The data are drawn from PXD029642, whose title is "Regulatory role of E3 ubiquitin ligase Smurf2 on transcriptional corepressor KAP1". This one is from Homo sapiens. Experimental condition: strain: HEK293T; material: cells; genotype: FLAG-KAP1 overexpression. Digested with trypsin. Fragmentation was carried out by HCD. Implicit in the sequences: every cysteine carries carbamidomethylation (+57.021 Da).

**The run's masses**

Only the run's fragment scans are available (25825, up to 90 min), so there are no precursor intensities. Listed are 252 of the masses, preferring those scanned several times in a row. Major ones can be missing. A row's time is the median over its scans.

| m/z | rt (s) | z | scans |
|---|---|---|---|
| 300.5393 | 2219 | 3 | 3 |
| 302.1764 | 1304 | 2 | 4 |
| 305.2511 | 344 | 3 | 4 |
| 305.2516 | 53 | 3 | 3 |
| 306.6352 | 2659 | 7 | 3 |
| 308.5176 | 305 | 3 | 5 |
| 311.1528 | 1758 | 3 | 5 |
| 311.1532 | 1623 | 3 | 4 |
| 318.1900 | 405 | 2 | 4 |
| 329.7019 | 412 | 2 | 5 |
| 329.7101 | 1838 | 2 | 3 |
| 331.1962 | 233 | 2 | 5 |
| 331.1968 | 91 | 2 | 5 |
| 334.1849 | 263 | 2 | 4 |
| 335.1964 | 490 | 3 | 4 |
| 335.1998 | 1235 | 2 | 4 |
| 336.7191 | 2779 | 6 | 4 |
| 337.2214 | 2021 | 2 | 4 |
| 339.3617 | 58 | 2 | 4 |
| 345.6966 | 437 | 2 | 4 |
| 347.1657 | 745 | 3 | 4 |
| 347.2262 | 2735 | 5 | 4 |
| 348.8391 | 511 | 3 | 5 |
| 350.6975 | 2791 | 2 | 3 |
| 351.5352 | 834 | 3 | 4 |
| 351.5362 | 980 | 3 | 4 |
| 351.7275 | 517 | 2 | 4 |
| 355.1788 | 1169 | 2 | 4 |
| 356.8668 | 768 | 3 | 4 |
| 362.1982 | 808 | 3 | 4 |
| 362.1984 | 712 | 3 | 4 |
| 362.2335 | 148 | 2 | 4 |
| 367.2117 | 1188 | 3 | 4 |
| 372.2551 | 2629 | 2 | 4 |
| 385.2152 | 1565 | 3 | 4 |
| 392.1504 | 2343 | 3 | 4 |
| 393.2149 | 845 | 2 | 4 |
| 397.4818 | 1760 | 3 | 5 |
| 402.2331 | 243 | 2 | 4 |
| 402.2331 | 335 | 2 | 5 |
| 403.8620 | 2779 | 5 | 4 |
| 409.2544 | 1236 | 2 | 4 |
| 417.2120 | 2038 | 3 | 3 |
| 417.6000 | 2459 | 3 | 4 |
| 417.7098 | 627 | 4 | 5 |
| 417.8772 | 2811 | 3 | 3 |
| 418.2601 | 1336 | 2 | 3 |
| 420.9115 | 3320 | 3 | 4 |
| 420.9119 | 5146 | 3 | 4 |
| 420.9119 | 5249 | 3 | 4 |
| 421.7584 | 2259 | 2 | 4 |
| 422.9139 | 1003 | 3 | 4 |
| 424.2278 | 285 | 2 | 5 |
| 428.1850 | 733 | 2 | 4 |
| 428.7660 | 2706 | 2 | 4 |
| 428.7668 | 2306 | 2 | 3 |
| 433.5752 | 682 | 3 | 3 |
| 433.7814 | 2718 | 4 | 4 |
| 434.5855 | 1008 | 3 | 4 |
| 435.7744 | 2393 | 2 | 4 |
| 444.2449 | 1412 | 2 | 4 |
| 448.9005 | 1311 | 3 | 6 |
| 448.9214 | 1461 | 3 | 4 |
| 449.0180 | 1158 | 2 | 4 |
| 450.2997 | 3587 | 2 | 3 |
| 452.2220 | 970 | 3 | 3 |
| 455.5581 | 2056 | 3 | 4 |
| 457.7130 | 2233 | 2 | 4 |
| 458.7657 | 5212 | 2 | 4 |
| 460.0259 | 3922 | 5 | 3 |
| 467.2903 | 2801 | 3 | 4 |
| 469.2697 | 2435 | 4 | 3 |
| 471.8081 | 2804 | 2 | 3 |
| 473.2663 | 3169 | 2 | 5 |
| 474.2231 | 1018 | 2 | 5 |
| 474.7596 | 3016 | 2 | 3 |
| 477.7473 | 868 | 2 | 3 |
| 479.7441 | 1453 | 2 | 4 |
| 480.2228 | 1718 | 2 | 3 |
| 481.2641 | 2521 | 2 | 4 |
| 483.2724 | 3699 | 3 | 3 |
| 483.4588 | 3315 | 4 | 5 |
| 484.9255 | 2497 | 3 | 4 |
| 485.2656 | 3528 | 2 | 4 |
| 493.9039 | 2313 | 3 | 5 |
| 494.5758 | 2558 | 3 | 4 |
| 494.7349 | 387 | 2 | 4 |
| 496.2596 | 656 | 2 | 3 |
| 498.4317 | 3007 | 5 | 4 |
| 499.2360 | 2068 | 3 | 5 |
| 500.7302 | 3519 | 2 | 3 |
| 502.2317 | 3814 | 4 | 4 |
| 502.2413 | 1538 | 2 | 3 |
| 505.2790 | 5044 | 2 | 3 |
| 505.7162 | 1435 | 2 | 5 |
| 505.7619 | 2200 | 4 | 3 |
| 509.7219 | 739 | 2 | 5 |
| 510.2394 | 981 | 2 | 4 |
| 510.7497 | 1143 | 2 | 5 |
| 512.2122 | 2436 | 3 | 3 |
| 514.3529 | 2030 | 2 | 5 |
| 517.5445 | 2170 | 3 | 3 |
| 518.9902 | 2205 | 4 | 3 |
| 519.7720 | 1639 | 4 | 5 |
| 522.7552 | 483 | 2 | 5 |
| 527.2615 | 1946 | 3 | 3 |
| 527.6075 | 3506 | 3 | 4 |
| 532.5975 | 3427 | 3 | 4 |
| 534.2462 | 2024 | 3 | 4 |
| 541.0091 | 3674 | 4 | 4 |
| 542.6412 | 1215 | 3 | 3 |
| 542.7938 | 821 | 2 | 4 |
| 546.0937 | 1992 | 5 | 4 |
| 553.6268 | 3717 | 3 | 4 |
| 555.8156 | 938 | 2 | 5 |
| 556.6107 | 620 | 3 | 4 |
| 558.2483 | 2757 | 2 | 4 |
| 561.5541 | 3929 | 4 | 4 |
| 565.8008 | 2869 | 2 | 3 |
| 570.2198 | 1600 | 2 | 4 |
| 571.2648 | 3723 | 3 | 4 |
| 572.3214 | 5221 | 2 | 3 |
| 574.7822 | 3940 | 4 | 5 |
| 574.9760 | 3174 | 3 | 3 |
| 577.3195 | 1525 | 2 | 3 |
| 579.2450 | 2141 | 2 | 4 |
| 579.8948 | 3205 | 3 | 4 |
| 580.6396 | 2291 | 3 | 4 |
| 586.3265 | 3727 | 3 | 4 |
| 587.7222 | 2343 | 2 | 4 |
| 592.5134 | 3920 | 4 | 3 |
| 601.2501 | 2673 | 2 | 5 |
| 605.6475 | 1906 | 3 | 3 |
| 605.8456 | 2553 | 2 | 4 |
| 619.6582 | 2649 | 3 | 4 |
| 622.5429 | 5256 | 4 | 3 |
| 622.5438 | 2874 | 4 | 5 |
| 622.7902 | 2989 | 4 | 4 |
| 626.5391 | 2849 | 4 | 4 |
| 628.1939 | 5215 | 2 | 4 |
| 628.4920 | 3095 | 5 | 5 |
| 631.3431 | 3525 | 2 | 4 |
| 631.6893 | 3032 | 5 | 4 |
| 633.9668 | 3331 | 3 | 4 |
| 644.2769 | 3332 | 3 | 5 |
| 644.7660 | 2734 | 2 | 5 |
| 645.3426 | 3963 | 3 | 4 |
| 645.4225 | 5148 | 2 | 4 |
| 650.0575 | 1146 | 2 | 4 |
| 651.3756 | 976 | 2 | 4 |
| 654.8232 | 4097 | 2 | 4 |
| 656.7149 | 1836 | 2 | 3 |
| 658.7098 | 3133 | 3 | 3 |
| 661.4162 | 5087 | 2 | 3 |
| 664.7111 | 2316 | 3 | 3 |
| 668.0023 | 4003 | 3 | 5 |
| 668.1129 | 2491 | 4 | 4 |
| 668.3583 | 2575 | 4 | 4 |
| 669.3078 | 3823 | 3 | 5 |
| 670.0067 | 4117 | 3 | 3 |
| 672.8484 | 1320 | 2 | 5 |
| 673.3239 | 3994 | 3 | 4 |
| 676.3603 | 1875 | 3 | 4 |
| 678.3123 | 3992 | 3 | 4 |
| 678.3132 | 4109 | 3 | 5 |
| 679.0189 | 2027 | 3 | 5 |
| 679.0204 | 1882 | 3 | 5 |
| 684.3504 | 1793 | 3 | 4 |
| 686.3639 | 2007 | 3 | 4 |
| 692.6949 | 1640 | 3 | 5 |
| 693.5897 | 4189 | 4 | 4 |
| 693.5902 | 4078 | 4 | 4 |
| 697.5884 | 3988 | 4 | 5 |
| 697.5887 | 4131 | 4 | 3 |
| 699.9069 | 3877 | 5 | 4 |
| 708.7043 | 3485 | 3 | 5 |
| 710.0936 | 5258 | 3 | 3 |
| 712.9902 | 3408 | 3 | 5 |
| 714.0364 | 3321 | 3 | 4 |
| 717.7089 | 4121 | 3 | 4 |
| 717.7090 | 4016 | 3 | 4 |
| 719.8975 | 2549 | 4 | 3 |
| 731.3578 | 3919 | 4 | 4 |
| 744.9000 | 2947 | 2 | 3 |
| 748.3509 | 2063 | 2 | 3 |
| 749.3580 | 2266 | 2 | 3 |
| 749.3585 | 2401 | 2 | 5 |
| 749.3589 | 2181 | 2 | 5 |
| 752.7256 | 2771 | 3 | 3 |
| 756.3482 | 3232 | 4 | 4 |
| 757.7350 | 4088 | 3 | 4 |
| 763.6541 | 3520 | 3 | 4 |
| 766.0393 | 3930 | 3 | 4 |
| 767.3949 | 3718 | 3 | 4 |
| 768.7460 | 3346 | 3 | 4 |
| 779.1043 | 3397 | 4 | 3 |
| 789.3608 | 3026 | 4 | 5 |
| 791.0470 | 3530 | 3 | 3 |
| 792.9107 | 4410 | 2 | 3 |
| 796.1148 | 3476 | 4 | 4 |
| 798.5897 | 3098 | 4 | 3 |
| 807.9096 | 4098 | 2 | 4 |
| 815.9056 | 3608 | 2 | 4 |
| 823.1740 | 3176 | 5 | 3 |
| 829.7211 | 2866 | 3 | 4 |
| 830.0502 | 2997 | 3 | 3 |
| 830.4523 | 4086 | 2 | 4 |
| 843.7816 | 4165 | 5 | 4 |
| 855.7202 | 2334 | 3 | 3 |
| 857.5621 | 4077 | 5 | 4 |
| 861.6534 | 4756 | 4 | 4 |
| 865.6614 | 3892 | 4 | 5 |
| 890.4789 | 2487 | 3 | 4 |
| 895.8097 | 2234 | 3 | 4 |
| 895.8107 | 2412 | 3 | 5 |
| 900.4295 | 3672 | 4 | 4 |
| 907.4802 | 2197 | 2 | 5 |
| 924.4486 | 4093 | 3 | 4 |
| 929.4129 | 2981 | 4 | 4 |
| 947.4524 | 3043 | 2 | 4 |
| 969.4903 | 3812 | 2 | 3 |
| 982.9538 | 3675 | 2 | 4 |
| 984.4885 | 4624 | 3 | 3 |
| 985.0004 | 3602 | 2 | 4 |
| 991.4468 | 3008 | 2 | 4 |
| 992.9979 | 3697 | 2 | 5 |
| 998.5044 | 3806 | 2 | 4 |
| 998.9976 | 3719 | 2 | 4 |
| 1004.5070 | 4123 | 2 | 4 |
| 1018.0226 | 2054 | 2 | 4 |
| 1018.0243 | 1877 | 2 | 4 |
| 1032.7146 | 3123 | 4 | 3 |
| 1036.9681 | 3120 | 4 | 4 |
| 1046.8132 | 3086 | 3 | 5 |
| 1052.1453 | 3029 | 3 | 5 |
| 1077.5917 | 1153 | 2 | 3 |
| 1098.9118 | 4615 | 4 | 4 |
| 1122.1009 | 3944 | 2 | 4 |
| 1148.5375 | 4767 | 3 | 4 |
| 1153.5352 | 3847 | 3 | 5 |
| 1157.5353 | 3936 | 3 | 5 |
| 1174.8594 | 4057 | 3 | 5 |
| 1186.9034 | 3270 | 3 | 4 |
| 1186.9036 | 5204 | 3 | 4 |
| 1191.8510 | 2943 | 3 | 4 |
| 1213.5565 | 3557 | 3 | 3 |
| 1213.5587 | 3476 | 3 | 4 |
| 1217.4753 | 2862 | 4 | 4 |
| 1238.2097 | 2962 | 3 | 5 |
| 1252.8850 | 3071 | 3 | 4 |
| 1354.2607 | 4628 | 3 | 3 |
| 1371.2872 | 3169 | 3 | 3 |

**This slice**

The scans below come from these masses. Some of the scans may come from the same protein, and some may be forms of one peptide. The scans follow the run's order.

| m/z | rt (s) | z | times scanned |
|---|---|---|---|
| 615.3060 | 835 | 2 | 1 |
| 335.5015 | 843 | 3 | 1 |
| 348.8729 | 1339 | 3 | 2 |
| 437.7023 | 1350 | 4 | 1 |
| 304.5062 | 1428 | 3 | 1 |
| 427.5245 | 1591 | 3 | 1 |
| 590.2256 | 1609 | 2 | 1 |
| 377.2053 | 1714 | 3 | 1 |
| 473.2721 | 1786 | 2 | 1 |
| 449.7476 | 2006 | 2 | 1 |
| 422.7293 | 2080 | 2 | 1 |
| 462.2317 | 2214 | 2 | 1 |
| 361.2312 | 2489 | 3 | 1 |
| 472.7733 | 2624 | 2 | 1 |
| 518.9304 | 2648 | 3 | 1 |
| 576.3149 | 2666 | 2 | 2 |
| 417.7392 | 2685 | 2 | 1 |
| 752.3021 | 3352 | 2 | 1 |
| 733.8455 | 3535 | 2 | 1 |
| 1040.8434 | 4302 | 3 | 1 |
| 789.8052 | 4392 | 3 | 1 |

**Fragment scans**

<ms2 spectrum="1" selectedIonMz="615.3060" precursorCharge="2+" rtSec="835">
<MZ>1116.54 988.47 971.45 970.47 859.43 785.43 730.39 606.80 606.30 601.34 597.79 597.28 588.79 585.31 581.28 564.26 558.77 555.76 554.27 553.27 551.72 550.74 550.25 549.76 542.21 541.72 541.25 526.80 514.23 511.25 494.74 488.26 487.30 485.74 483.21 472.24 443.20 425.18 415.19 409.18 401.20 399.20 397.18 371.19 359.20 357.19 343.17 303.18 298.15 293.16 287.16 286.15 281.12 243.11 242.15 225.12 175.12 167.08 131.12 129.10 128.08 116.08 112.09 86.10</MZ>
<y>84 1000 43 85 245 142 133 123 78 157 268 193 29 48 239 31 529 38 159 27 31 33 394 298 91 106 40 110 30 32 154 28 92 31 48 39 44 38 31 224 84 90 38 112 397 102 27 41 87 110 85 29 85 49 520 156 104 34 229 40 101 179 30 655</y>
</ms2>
Interpreted peaks:
y1 +R 175.12
y3 +PS 359.20
y4 +K 487.30
y5 +N 601.34
y6 +E 730.39
y7 +E 859.43
y8 +E 988.47
y8++ 494.74
y9 +Q 1116.54
y9++ 558.77
b2 +IQ 242.15
b3 +E 371.19
y6-NH3++ 357.19
y8-H2O 970.47
y8-NH3 971.45
y8-H2O++ 485.74
y9-H2O++ 549.76
y9-NH3++ 550.25
b2-NH3 225.12
b4-NH3 483.21
p-H2O++ 606.30
p-NH3++ 606.80
L/I immonium 86.10
R-NH3 immonium 112.09
Leading candidate: IQEEENKPSR
ID confidence: strong, 90%
Next best: none

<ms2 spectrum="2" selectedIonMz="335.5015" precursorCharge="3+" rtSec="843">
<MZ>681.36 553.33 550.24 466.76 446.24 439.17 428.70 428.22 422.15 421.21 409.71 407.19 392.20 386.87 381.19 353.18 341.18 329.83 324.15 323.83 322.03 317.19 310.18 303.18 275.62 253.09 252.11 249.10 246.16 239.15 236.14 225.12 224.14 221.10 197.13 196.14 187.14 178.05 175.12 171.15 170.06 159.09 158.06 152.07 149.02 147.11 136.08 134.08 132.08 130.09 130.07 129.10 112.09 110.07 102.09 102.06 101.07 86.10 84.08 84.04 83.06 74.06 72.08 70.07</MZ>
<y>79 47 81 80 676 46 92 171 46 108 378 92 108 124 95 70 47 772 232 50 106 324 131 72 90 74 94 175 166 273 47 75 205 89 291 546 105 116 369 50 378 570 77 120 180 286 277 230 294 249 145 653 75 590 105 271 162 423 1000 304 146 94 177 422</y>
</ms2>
Interpreted peaks:
y1 +K 147.11
y1++ 74.06
y2 +Y 310.18
y5 +DKQ 681.36
y5++ 341.18
y6++ +H 409.71
b2 +WH 324.15
b3 +D 439.17
y1-H2O 129.10
y1-NH3 130.09
y3-NH3 421.21
b4-NH3 550.24
b4-NH3++ 275.62
p-NH3+++ 329.83
int. HDK 381.19
Q-NH3 immonium 84.04
K-NH3 immonium 84.08
Q immonium 101.07
H immonium 110.07
Y immonium 136.08
W immonium 159.09
Leading candidate: WHDKQYK
ID confidence: very strong, 99%
Next best: none

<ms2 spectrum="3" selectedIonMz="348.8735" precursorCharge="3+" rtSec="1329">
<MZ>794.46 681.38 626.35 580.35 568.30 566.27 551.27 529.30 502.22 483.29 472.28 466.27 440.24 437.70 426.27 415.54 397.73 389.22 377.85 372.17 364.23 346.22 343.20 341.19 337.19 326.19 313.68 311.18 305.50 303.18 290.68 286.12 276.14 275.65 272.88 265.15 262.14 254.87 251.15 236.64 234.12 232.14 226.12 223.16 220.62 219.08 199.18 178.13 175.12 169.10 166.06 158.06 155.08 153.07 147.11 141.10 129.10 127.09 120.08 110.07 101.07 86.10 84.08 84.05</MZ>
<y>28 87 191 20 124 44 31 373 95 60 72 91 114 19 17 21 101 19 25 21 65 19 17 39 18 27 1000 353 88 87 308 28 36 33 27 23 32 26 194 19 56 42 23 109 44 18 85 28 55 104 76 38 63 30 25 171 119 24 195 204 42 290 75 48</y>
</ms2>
Interpreted peaks:
y1 +R 175.12
y2 +Q 303.18
y3 +H 440.24
y3++ 220.62
y4 +Q 568.30
y5 +I 681.38
y5++ 341.19
y6 +L 794.46
y6++ 397.73
y7++ +H 466.27
y7+++ 311.18
b2 +LH 251.15
b3 +L 364.23
y4-NH3 551.27
y4-NH3++ 276.14
y6-NH3++ 389.22
b3-H2O 346.22
a2 223.16
p-NH3+++ 343.20
H immonium 110.07
Leading candidate: LHLIQHQR
ID confidence: moderate, 80%
Next best: IHLIQHQR, very weak, 20%
The sequence fits with Ile and with Leu.

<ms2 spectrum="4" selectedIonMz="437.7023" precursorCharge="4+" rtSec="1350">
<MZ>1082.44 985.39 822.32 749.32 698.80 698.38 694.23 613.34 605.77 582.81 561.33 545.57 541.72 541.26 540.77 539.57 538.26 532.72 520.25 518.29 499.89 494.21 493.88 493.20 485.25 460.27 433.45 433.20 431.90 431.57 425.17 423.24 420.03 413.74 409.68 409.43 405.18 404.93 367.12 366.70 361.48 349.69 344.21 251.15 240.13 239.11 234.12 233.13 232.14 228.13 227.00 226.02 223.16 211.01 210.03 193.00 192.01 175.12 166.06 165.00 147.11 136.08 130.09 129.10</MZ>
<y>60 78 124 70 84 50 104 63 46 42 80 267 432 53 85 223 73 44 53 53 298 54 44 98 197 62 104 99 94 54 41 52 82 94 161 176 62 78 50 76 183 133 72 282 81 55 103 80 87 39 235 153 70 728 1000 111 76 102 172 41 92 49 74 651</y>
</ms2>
Interpreted peaks:
y1 +K 147.11
y8 985.39
y8++ 493.20
y9 +P 1082.44
y9++ 541.72
y10++ +K 605.77
y12++ +GE 698.80
y13++ +T 749.32
y13+++ 499.89
y14+++ +H 545.57
y14++++ 409.43
b2 +IH 251.15
b5 +TGE 538.26
y1-H2O 129.10
y1-NH3 130.09
y9-H2O++ 532.72
b5-H2O 520.25
a2 223.16
p-H2O++++ 433.20
p-NH3++++ 433.45
y14++++ isotope 409.68
Leading candidate: IHTGEKPFACNECGK
ID confidence: very strong, 99%
Next best: none

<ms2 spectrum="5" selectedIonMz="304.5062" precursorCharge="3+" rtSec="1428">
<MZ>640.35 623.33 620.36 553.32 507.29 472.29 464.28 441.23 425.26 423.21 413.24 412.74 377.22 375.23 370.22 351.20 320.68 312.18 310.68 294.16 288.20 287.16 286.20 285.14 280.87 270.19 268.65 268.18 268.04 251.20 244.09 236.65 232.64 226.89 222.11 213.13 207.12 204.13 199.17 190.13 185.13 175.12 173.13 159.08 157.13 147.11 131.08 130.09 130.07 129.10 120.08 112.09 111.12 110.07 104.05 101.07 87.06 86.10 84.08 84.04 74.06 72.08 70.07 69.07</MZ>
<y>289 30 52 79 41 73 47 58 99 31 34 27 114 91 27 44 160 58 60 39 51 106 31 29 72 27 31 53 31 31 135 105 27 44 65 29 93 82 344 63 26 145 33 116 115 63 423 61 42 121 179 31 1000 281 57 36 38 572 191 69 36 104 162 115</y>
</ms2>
Interpreted peaks:
y1 +R 175.12
y2 +L 288.20
y3 +H 425.26
y3++ 213.13
y4 +Q 553.32
y5 +S 640.35
y5++ 320.68
y6++ +I 377.22
y7++ +A 412.74
b2 +SA 159.08
y2-H2O 270.19
y4-NH3++ 268.65
a2 131.08
Q-NH3 immonium 84.04
L/I immonium 86.10
Q immonium 101.07
H immonium 110.07
R-NH3 immonium 112.09
Leading candidate: SAISQHLR
ID confidence: very strong, 99%
Next best: none

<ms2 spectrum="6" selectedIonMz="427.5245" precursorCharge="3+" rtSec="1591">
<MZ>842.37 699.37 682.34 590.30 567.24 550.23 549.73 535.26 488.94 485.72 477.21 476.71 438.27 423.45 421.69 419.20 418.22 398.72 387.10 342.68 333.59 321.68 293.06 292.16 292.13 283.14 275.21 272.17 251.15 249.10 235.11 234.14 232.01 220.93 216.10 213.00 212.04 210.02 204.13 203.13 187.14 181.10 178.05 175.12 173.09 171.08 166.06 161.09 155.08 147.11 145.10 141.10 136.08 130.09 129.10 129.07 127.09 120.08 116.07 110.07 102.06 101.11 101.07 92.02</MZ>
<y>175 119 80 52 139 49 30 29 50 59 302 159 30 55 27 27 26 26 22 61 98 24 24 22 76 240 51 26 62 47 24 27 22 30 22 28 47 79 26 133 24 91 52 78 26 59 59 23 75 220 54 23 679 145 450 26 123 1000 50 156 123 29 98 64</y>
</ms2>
Interpreted peaks:
y1 +K 147.11
y2 +K 275.21
y3 +Y 438.27
y5 +DE 682.34
y6 +C 842.37
y6++ 421.69
y7++ +Q 485.72
y8++ +Y 567.24
y1-H2O 129.10
y1-NH3 130.09
y7-H2O++ 476.71
y7-NH3++ 477.21
a2 283.14
int. YQ 292.13
int. YK 292.16
Q immonium 101.07
K immonium 101.11
E immonium 102.06
F immonium 120.08
Y immonium 136.08
Leading candidate: FYQCDEYKK
ID confidence: very strong, 99%
Next best: none

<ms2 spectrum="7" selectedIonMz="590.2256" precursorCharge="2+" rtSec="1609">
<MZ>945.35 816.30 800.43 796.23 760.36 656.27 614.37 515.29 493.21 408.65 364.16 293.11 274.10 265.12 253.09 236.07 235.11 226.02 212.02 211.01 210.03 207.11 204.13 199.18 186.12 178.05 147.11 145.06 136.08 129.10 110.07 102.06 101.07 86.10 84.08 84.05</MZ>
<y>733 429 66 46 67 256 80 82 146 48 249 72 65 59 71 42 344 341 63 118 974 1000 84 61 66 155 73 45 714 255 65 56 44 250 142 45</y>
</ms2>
Interpreted peaks:
y1 +K 147.11
y2 +G 204.13
y3 +C 364.16
y4 +E 493.21
y5 +Y 656.27
y6++ +C 408.65
y7 +E 945.35
b2 +AY 235.11
y1-H2O 129.10
y2-H2O 186.12
a2 207.11
int. YE-CO 265.12
int. YE 293.11
E-H2O immonium 84.05
K-NH3 immonium 84.08
E immonium 102.06
Y immonium 136.08
Leading candidate: AYECYECGK
ID confidence: very strong, 99%
Next best: none

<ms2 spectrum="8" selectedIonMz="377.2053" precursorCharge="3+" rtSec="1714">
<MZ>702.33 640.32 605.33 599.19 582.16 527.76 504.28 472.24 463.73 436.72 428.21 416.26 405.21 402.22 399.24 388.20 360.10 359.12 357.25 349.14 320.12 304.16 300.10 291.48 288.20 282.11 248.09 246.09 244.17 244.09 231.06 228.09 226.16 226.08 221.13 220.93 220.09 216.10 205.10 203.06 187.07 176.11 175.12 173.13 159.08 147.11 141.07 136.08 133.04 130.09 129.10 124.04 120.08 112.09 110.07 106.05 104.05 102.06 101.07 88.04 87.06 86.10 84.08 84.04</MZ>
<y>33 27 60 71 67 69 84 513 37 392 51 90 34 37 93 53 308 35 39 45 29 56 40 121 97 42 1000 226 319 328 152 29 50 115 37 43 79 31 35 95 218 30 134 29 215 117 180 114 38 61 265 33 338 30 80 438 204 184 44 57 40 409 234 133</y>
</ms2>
Interpreted peaks:
y1 +K 147.11
y2 +P 244.17
y3 +I 357.25
b3 +KIC 402.22
b6 +AND 702.33
y1-H2O 129.10
y1-NH3 130.09
y2-H2O 226.16
K-NH3 immonium 84.08
L/I immonium 86.10
N immonium 87.06
D immonium 88.04
C(cam) immonium 133.04
Leading candidate: KICANDAIPK
ID confidence: moderate, 70%
Next best: something else, very weak, 30%

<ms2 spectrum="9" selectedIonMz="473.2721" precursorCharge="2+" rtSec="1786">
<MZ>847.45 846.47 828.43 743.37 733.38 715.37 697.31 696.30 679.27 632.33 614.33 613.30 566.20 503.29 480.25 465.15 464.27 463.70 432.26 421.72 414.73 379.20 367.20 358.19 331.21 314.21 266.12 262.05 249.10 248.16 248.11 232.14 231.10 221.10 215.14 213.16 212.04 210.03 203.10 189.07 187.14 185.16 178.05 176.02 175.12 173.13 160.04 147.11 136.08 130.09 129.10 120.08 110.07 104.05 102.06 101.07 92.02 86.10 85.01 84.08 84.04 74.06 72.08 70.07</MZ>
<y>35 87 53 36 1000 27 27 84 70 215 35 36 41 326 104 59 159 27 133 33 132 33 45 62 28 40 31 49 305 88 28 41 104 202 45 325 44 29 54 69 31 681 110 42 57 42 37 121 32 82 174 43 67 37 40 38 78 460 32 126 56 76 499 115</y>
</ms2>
Interpreted peaks:
y1 +R 175.12
y2 +G 232.14
y3 +V 331.21
y4 +T 432.26
y5 +A 503.29
y6 +E 632.33
y7 +T 733.38
y7++ 367.20
y8 +L 846.47
b2 +VL 213.16
b3 +T 314.21
y6-H2O 614.33
y7-H2O 715.37
y7-H2O++ 358.19
y8-H2O++ 414.73
a2 185.16
p-H2O++ 464.27
int. LT-CO 187.14
int. TE-CO 203.10
int. LT 215.14
int. TE 231.10
V immonium 72.08
T immonium 74.06
E-H2O immonium 84.04
L/I immonium 86.10
E immonium 102.06
Leading candidate: VLTEATVGR
ID confidence: very strong, 99%
Next best: none

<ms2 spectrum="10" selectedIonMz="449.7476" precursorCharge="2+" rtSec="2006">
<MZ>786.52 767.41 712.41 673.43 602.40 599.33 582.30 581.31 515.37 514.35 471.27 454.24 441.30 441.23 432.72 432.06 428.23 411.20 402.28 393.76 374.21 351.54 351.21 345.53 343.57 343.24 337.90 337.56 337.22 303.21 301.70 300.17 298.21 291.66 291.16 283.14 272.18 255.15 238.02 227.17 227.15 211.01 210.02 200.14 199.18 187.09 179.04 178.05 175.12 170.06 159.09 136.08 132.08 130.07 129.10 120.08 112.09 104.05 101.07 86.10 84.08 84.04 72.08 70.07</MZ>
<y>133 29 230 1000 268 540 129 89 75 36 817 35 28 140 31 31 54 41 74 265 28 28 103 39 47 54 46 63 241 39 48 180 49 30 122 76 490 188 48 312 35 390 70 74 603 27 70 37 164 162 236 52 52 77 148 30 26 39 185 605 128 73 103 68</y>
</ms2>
Interpreted peaks:
y1 +R 175.12
y3 +AQ 374.21
y4 +P 471.27
y5 +Q 599.33
y6 +L 712.41
b2 +WL 300.17
b3 +Q 428.23
y4-NH3 454.24
y5-NH3 582.30
b3-NH3 411.20
a2 272.18
p-NH3++ 441.23
P immonium 70.07
Q-NH3 immonium 84.04
L/I immonium 86.10
Q immonium 101.07
R-NH3 immonium 112.09
W immonium 159.09
Leading candidate: WLQPAQR
ID confidence: very strong, 99%
Next best: none

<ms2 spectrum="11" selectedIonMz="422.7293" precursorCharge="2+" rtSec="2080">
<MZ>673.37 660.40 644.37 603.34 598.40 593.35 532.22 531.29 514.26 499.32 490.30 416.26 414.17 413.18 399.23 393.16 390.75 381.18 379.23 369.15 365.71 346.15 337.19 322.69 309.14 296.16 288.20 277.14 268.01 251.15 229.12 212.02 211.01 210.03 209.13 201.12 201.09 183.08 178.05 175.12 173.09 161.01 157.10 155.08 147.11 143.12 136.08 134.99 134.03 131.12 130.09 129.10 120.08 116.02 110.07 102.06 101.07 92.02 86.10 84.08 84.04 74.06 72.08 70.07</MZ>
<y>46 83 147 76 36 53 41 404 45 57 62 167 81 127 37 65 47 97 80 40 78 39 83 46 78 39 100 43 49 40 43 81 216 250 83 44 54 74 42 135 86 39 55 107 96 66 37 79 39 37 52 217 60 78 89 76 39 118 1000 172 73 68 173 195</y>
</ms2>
Interpreted peaks:
y1 +R 175.12
y2 +L 288.20
y3 +Q 416.26
y4 +D 531.29
y5 +L 644.37
y5++ 322.69
b2 +EA 201.09
y3-NH3 399.23
y4-NH3 514.26
b2-H2O 183.08
b3-H2O 296.16
a1 102.06
a2 173.09
E-H2O immonium 84.04
L/I immonium 86.10
Q immonium 101.07
Leading candidate: EALDQLR
ID confidence: very strong, 99%
Next best: none

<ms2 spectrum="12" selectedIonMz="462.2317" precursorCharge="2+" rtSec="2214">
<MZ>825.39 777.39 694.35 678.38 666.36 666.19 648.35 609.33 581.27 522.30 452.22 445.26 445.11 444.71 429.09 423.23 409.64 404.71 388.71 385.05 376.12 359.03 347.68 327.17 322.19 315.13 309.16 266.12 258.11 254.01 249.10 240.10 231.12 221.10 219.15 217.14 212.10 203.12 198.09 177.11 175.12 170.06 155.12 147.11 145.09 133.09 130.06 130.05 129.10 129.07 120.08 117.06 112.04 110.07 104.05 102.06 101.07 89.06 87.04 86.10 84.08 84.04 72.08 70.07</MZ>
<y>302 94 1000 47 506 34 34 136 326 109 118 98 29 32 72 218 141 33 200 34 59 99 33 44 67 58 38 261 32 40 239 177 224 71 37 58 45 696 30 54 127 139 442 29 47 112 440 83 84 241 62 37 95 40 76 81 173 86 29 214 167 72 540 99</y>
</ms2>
Interpreted peaks:
y1 +R 175.12
y2 +F 322.19
y3 +T 423.23
y4 +V 522.30
y5 +S 609.33
y6 +G 666.36
b1 +(ac)-S 130.05
b2 +Q 258.11
b3 +G 315.13
y6-H2O 648.35
y7-NH3 777.39
y7-H2O++ 388.71
b2-H2O 240.10
a1 102.06
V immonium 72.08
Q-NH3 immonium 84.04
Q immonium 101.07
F immonium 120.08
Leading candidate: (ac)-SQGSVTFR
ID confidence: very strong, 99%
Next best: none

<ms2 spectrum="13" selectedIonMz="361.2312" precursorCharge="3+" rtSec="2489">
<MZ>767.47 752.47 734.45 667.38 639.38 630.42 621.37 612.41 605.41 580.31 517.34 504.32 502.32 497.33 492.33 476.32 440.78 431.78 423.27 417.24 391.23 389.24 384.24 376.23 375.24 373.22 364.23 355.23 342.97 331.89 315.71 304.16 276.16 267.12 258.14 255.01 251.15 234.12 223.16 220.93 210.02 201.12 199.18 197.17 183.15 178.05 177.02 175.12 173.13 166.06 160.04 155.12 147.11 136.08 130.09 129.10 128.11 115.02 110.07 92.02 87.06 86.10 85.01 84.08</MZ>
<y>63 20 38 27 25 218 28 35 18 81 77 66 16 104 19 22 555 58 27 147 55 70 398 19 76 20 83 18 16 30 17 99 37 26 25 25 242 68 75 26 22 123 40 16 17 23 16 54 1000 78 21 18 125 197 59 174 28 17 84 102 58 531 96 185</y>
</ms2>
Interpreted peaks:
y1 +K 147.11
y2 +E 276.16
y3 +L 389.24
y4 +K 517.34
y5 +I 630.42
y5++ 315.71
y6 +H 767.47
y6++ 384.24
y7++ +L 440.78
y8++ +L 497.33
y8+++ 331.89
b2 +SL 201.12
y1-H2O 129.10
y1-NH3 130.09
y2-H2O 258.14
y5-H2O 612.41
y6-H2O++ 375.24
y7-H2O++ 431.78
a2 173.13
int. LH-CO 223.16
int. LH 251.15
int. LLH 364.23
int. LHIK 492.33
K-NH3 immonium 84.08
L/I immonium 86.10
H immonium 110.07
Leading candidate: SLLHIKLEK via the M+1 peak
ID confidence: very strong, 99%
Next best: none

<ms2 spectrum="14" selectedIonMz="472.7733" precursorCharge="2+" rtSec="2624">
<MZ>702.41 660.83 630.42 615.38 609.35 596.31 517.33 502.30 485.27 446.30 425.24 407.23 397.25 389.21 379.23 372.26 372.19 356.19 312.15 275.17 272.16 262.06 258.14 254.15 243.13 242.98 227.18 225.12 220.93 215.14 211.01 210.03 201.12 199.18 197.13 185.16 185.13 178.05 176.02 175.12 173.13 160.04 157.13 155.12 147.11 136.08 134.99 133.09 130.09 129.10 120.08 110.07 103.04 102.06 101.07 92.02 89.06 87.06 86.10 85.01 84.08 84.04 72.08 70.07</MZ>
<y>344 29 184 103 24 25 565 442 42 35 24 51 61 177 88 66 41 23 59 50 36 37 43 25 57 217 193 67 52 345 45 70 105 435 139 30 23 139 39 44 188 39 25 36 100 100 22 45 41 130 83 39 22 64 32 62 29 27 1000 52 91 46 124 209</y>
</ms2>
Interpreted peaks:
y1 +K 147.11
y2 +Q 275.17
y3 +N 389.21
y4 +L 502.30
y5 +I 615.38
y6 +S 702.41
b2 +EL 243.13
y1-H2O 129.10
y1-NH3 130.09
y2-NH3 258.14
y3-NH3 372.19
y4-NH3 485.27
b2-H2O 225.12
b3-H2O 312.15
b4-H2O 425.24
a1 102.06
a2 215.14
int. LS-CO 173.13
int. IL-CO 199.18
int. LS 201.12
int. IL 227.18
int. LNQ 356.19
E-H2O immonium 84.04
K-NH3 immonium 84.08
L/I immonium 86.10
N immonium 87.06
Q immonium 101.07
Leading candidate: ELSILNQK
ID confidence: very strong, 99%
Next best: none

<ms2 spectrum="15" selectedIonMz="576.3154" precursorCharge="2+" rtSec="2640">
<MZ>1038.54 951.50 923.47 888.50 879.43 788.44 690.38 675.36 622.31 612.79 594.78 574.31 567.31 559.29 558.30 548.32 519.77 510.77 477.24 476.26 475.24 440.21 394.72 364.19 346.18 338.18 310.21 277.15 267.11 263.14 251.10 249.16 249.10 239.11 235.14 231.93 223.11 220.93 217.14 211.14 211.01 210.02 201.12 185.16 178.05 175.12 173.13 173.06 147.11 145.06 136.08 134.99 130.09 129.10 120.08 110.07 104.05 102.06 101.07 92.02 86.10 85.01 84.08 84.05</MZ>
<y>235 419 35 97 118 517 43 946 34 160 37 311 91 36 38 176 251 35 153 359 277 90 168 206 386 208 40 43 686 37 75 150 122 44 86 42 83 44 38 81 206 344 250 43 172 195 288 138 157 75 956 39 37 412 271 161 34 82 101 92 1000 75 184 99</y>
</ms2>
Interpreted peaks:
y1 +R 175.12
y2 +Y 338.18
y3 +H 475.24
y4 +V 574.31
y5 +T 675.36
y6 +L 788.44
y6++ 394.72
y7 +Y 951.50
y7++ 476.26
y8 +S 1038.54
y8++ 519.77
b2 +LS 201.12
b3 +Y 364.19
y8-H2O++ 510.77
b3-H2O 346.18
a2 173.13
p-H2O++ 567.31
int. SY-CO 223.11
int. YL-CO 249.16
int. SY 251.10
int. YL 277.15
L/I immonium 86.10
H immonium 110.07
Y immonium 136.08
Leading candidate: LSYLTVHYR
ID confidence: very strong, 99%
Next best: none

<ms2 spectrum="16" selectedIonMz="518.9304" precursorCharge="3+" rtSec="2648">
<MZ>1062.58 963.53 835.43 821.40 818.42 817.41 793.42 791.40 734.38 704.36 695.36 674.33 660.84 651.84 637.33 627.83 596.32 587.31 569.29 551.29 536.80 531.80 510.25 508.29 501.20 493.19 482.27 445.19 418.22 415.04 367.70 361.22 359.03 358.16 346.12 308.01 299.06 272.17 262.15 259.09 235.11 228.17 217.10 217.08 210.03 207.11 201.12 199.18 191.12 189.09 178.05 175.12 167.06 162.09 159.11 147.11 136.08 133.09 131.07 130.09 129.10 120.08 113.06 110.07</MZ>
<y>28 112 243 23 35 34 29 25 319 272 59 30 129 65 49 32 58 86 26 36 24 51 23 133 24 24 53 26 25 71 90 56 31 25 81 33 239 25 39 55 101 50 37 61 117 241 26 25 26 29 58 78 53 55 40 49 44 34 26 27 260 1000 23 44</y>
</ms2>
Interpreted peaks:
y1 +R 175.12
y2 +S 262.15
y3 +V 361.22
y4 +F 508.29
y5 +E 637.33
y6 +P 734.38
y6++ 367.70
y7 +T 835.43
y7++ 418.22
y8 +K 963.53
y8++ 482.27
y9 +V 1062.58
y9++ 531.80
y10++ +E 596.32
y11++ +E 660.84
y12++ +S 704.36
b2 +FS 235.11
b4 +EE 493.19
b7 +VKT 821.40
y7-H2O 817.41
y10-H2O++ 587.31
y11-H2O++ 651.84
y12-H2O++ 695.36
b2-H2O 217.10
a2 207.11
int. VK 228.17
int. EE 259.09
int. SEE 346.12
int. EEV 358.16
int. SEEV 445.19
F immonium 120.08
Leading candidate: FSEEVKTPEFVSR
ID confidence: very strong, 99%
Next best: none

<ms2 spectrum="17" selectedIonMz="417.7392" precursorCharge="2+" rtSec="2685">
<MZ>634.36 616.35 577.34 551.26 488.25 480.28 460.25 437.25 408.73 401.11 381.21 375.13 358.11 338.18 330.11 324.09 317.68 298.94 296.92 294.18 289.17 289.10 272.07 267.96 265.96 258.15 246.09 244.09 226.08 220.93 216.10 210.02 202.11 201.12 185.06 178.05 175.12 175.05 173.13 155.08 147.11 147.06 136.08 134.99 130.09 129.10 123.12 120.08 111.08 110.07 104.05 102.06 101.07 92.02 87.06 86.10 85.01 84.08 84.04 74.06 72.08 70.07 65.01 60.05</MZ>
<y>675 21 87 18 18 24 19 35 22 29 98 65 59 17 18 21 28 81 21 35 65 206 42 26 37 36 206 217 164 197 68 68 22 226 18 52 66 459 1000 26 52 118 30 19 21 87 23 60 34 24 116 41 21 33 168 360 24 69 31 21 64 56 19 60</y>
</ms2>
Interpreted peaks:
y1 +K 147.11
y2 +F 294.18
y3 +S 381.21
y4 +V 480.28
y5 +P 577.34
y5++ 289.17
y6 +G 634.36
y6++ 317.68
b2 +SL 201.12
b3 +G 258.15
y1-H2O 129.10
y1-NH3 130.09
y6-H2O 616.35
a1 60.05
a2 173.13
p-H2O++ 408.73
int. GP 155.08
P immonium 70.07
V immonium 72.08
K-NH3 immonium 84.08
L/I immonium 86.10
F immonium 120.08
Leading candidate: SLGPVSFK
ID confidence: very strong, 99%
Next best: none

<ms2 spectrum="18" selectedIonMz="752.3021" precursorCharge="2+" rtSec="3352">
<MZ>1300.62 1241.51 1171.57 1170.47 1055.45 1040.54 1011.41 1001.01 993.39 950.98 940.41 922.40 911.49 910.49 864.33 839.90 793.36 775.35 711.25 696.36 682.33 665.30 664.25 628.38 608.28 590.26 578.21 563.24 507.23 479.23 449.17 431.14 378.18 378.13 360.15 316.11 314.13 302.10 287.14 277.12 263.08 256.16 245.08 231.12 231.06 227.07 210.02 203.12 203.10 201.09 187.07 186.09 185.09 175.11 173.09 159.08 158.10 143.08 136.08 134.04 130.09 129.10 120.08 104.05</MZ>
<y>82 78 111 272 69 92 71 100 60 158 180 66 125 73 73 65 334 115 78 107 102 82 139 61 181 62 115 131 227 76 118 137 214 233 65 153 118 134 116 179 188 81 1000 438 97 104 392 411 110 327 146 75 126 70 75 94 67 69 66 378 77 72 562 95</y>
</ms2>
Interpreted peaks:
y1 +D 134.04
y2 +E 263.08
y6 711.25
b2 +MV 231.12
b3 +F 378.18
b4 +E 507.23
b5 +T 608.28
b6 +G 665.30
b7 +Q 793.36
b8 +F 940.41
b9 +D 1055.45
b10 +D 1170.47
b11 +A 1241.51
y2-H2O 245.08
y3-H2O 316.11
y4-H2O 431.14
b5-H2O 590.26
b7-H2O 775.35
b8-H2O 922.40
a2 203.12
a4 479.23
int. TG 159.08
int. AE-CO 173.09
int. GQ 186.09
int. DA 187.07
int. AE 201.09
int. DD 231.06
int. FE 277.12
int. TGQ 287.14
int. DDA 302.10
int. FDD 378.13
int. FDDA 449.17
M immonium 104.05
F immonium 120.08
Leading candidate: MVFETGQFDDAED
ID confidence: very strong, 99%
Next best: none

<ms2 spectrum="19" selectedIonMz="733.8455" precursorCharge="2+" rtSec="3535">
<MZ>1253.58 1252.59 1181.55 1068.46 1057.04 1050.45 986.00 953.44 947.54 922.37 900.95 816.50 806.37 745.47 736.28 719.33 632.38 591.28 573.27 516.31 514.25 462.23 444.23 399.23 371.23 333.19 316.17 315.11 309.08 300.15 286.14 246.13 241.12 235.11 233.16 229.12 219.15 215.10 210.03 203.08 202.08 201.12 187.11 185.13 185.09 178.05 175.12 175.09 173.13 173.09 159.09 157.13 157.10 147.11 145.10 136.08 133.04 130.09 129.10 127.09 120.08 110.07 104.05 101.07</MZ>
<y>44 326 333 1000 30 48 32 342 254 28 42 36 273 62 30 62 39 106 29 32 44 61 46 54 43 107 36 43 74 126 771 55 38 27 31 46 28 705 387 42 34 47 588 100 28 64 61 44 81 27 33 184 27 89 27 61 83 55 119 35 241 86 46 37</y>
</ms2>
Interpreted peaks:
y1 +K 147.11
y2 +W 333.19
y3 +E 462.23
y4 +E 591.28
y5 +Q 719.33
y6 +S 806.37
y7 +F 953.44
y8 +D 1068.46
y9 +I 1181.55
y10 +A 1252.59
b2 +DV 215.10
b3 +A 286.14
b4 +I 399.23
b5 +D 514.25
y1-H2O 129.10
y1-NH3 130.09
y2-NH3 316.17
y3-H2O 444.23
y4-H2O 573.27
y8-H2O 1050.45
a2 187.11
a4 371.23
int. AI-CO 157.13
int. AI 185.13
int. ID-CO 201.12
int. ID 229.12
int. FS 235.11
int. AID 300.15
Q immonium 101.07
F immonium 120.08
W immonium 159.09
Leading candidate: DVAIDFSQEEWK
ID confidence: very strong, 99%
Next best: none

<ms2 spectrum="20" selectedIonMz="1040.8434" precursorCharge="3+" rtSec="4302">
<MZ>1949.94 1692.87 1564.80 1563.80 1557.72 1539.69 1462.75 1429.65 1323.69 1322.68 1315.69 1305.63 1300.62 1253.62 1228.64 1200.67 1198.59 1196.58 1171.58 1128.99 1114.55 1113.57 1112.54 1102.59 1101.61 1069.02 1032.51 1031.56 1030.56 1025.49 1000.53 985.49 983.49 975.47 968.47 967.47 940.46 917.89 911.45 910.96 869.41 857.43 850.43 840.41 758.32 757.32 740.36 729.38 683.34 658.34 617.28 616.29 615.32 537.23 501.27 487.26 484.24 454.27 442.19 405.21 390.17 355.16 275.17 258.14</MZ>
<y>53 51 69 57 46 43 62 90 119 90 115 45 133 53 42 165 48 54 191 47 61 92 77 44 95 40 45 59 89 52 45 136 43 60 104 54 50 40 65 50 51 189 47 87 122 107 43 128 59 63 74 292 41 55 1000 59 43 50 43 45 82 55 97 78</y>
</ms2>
Interpreted peaks:
y2 +QK 275.17
y4 +PE 501.27
y5 +D 616.29
y6 +L 729.38
y7 +Q 857.43
y8 +Q 985.49
y9 +W 1171.58
y10 +E 1300.62
y11 +E 1429.65
y12 +Q 1557.72
b3 +SLG 258.14
b5 +PV 454.27
b10 1030.56
b11 +A 1101.61
b12 +V 1200.67
b13 +D 1315.69
b13++ 658.34
b14 +F 1462.75
b15 +T 1563.80
b17++ +QE 910.96
b18 +E 1949.94
b18++ 975.47
b21++ +WQQ 1196.58
y4-NH3 484.24
y7-NH3 840.41
y8-NH3 968.47
y12-H2O 1539.69
int. PEQ 355.16
b17++ isotope 911.45
b15 isotope 1564.80
Leading candidate: SLGPVSFKDVAVDFTQEEWQQLDPEQK
ID confidence: very strong, 99%
Next best: none

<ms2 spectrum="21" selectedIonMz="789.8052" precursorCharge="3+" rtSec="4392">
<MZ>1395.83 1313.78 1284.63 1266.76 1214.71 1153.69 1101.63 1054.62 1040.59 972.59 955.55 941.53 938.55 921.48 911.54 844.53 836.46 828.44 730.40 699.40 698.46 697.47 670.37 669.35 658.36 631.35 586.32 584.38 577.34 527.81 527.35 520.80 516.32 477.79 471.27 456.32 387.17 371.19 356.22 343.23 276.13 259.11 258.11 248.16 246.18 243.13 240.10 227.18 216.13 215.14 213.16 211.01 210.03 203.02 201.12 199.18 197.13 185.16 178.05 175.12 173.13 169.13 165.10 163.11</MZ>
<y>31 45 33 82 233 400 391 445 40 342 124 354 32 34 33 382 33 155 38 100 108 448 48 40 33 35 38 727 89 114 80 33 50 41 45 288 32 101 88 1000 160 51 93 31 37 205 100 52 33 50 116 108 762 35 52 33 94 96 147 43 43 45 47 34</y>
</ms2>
Interpreted peaks:
y2 +VK 246.18
y3 +P 343.23
y4 +L 456.32
y5 +A 527.35
y6 +G 584.38
y7 +L 697.47
y8 +F 844.53
y9 +Q 972.59
y10 +E 1101.63
y11 +L 1214.71
y12 +V 1313.78
b2 +SK 216.13
b5 +EQI 586.32
b6 +L 699.40
b7 +E 828.44
b8 +L 941.53
b8++ 471.27
b9 +L 1054.62
b9++ 527.81
b10 +V 1153.69
b10++ 577.34
b11 +L 1266.76
b12 +E 1395.83
y9-NH3 955.55
int. PV-CO 169.13
int. LV-CO 185.16
int. PV 197.13
int. IL-CO 199.18
int. LV 213.16
int. LE-CO 215.14
int. IL 227.18
int. EQ-H2O 240.10
int. LE 243.13
int. EQ 258.11
int. QF 276.13
int. ILE 356.22
int. EQI 371.19
Leading candidate: SKEQILELLVLEQFLGALPVK
ID confidence: very strong, 99%
Next best: none

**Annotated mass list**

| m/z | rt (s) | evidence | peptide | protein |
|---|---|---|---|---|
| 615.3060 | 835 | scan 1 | IQEEENKPSR | ZNF12 |
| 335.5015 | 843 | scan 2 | WHDKQYK | RPS23 |
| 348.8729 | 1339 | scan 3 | LHLIQHQR (I or L uncertain) | ZNF12 (or a close relative) |
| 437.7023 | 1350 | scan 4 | IHTGEKPFACNECGK | ZNF527 |
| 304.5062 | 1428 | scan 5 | SAISQHLR | ZNF274 |
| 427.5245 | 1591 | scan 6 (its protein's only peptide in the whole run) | FYQCDEYKK | ZNF234 (rests on one peptide) |
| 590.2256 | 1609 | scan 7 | AYECYECGK | ZNF12 |
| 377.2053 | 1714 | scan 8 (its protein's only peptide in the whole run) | KICANDAIPK (uncertain) | TMA16, if the peptide is right (rests on one peptide) |
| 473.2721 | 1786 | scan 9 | VLTEATVGR | ZNF251 |
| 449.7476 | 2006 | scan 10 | WLQPAQR | ZNF140 |
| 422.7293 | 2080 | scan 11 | EALDQLR | ZNF274 |
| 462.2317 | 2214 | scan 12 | (ac)-SQGSVTFR | ZNF140 |
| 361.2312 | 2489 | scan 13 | SLLHIKLEK via the M+1 peak | ZNF12 |
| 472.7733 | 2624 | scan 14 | ELSILNQK | ZNF251 |
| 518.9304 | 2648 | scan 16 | FSEEVKTPEFVSR | ZNF251 |
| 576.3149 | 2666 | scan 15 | LSYLTVHYR | ZNF12 |
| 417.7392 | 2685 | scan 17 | SLGPVSFK | ZNF12 |
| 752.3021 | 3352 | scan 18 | MVFETGQFDDAED | COPRS |
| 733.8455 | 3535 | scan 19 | DVAIDFSQEEWK | ZNF140 |
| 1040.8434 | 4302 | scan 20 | SLGPVSFKDVAVDFTQEEWQQLDPEQK | ZNF12 |
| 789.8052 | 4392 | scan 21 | SKEQILELLVLEQFLGALPVK | ZNF274 |

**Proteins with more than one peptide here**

- Scans 1, 3, 7, 13, 15, 17 and 20: 7 peptides of Zinc finger protein 12 (ZNF12, P17014). These scans cover residues 4-30, 92-101, 174-182, 338-345, 449-457 and 604-612 of its 697 residues. 1 of the peptides could also come from a close relative.
- Scans 5, 11 and 21: 3 peptides of Neurotrophin receptor-interacting factor homolog (ZNF274, Q96GC6). These scans cover residues 177-183, 196-216 and 576-583 of its 653 residues.
- Scans 9, 14 and 16: 3 peptides of Zinc finger protein 251 (ZNF251, Q9BRH9). These scans cover residues 101-121 and 164-172 of its 671 residues.
- Scans 10, 12 and 19: 3 peptides of Zinc finger protein 140 (ZNF140, P52738). These scans cover residues 2-28 of its 457 residues.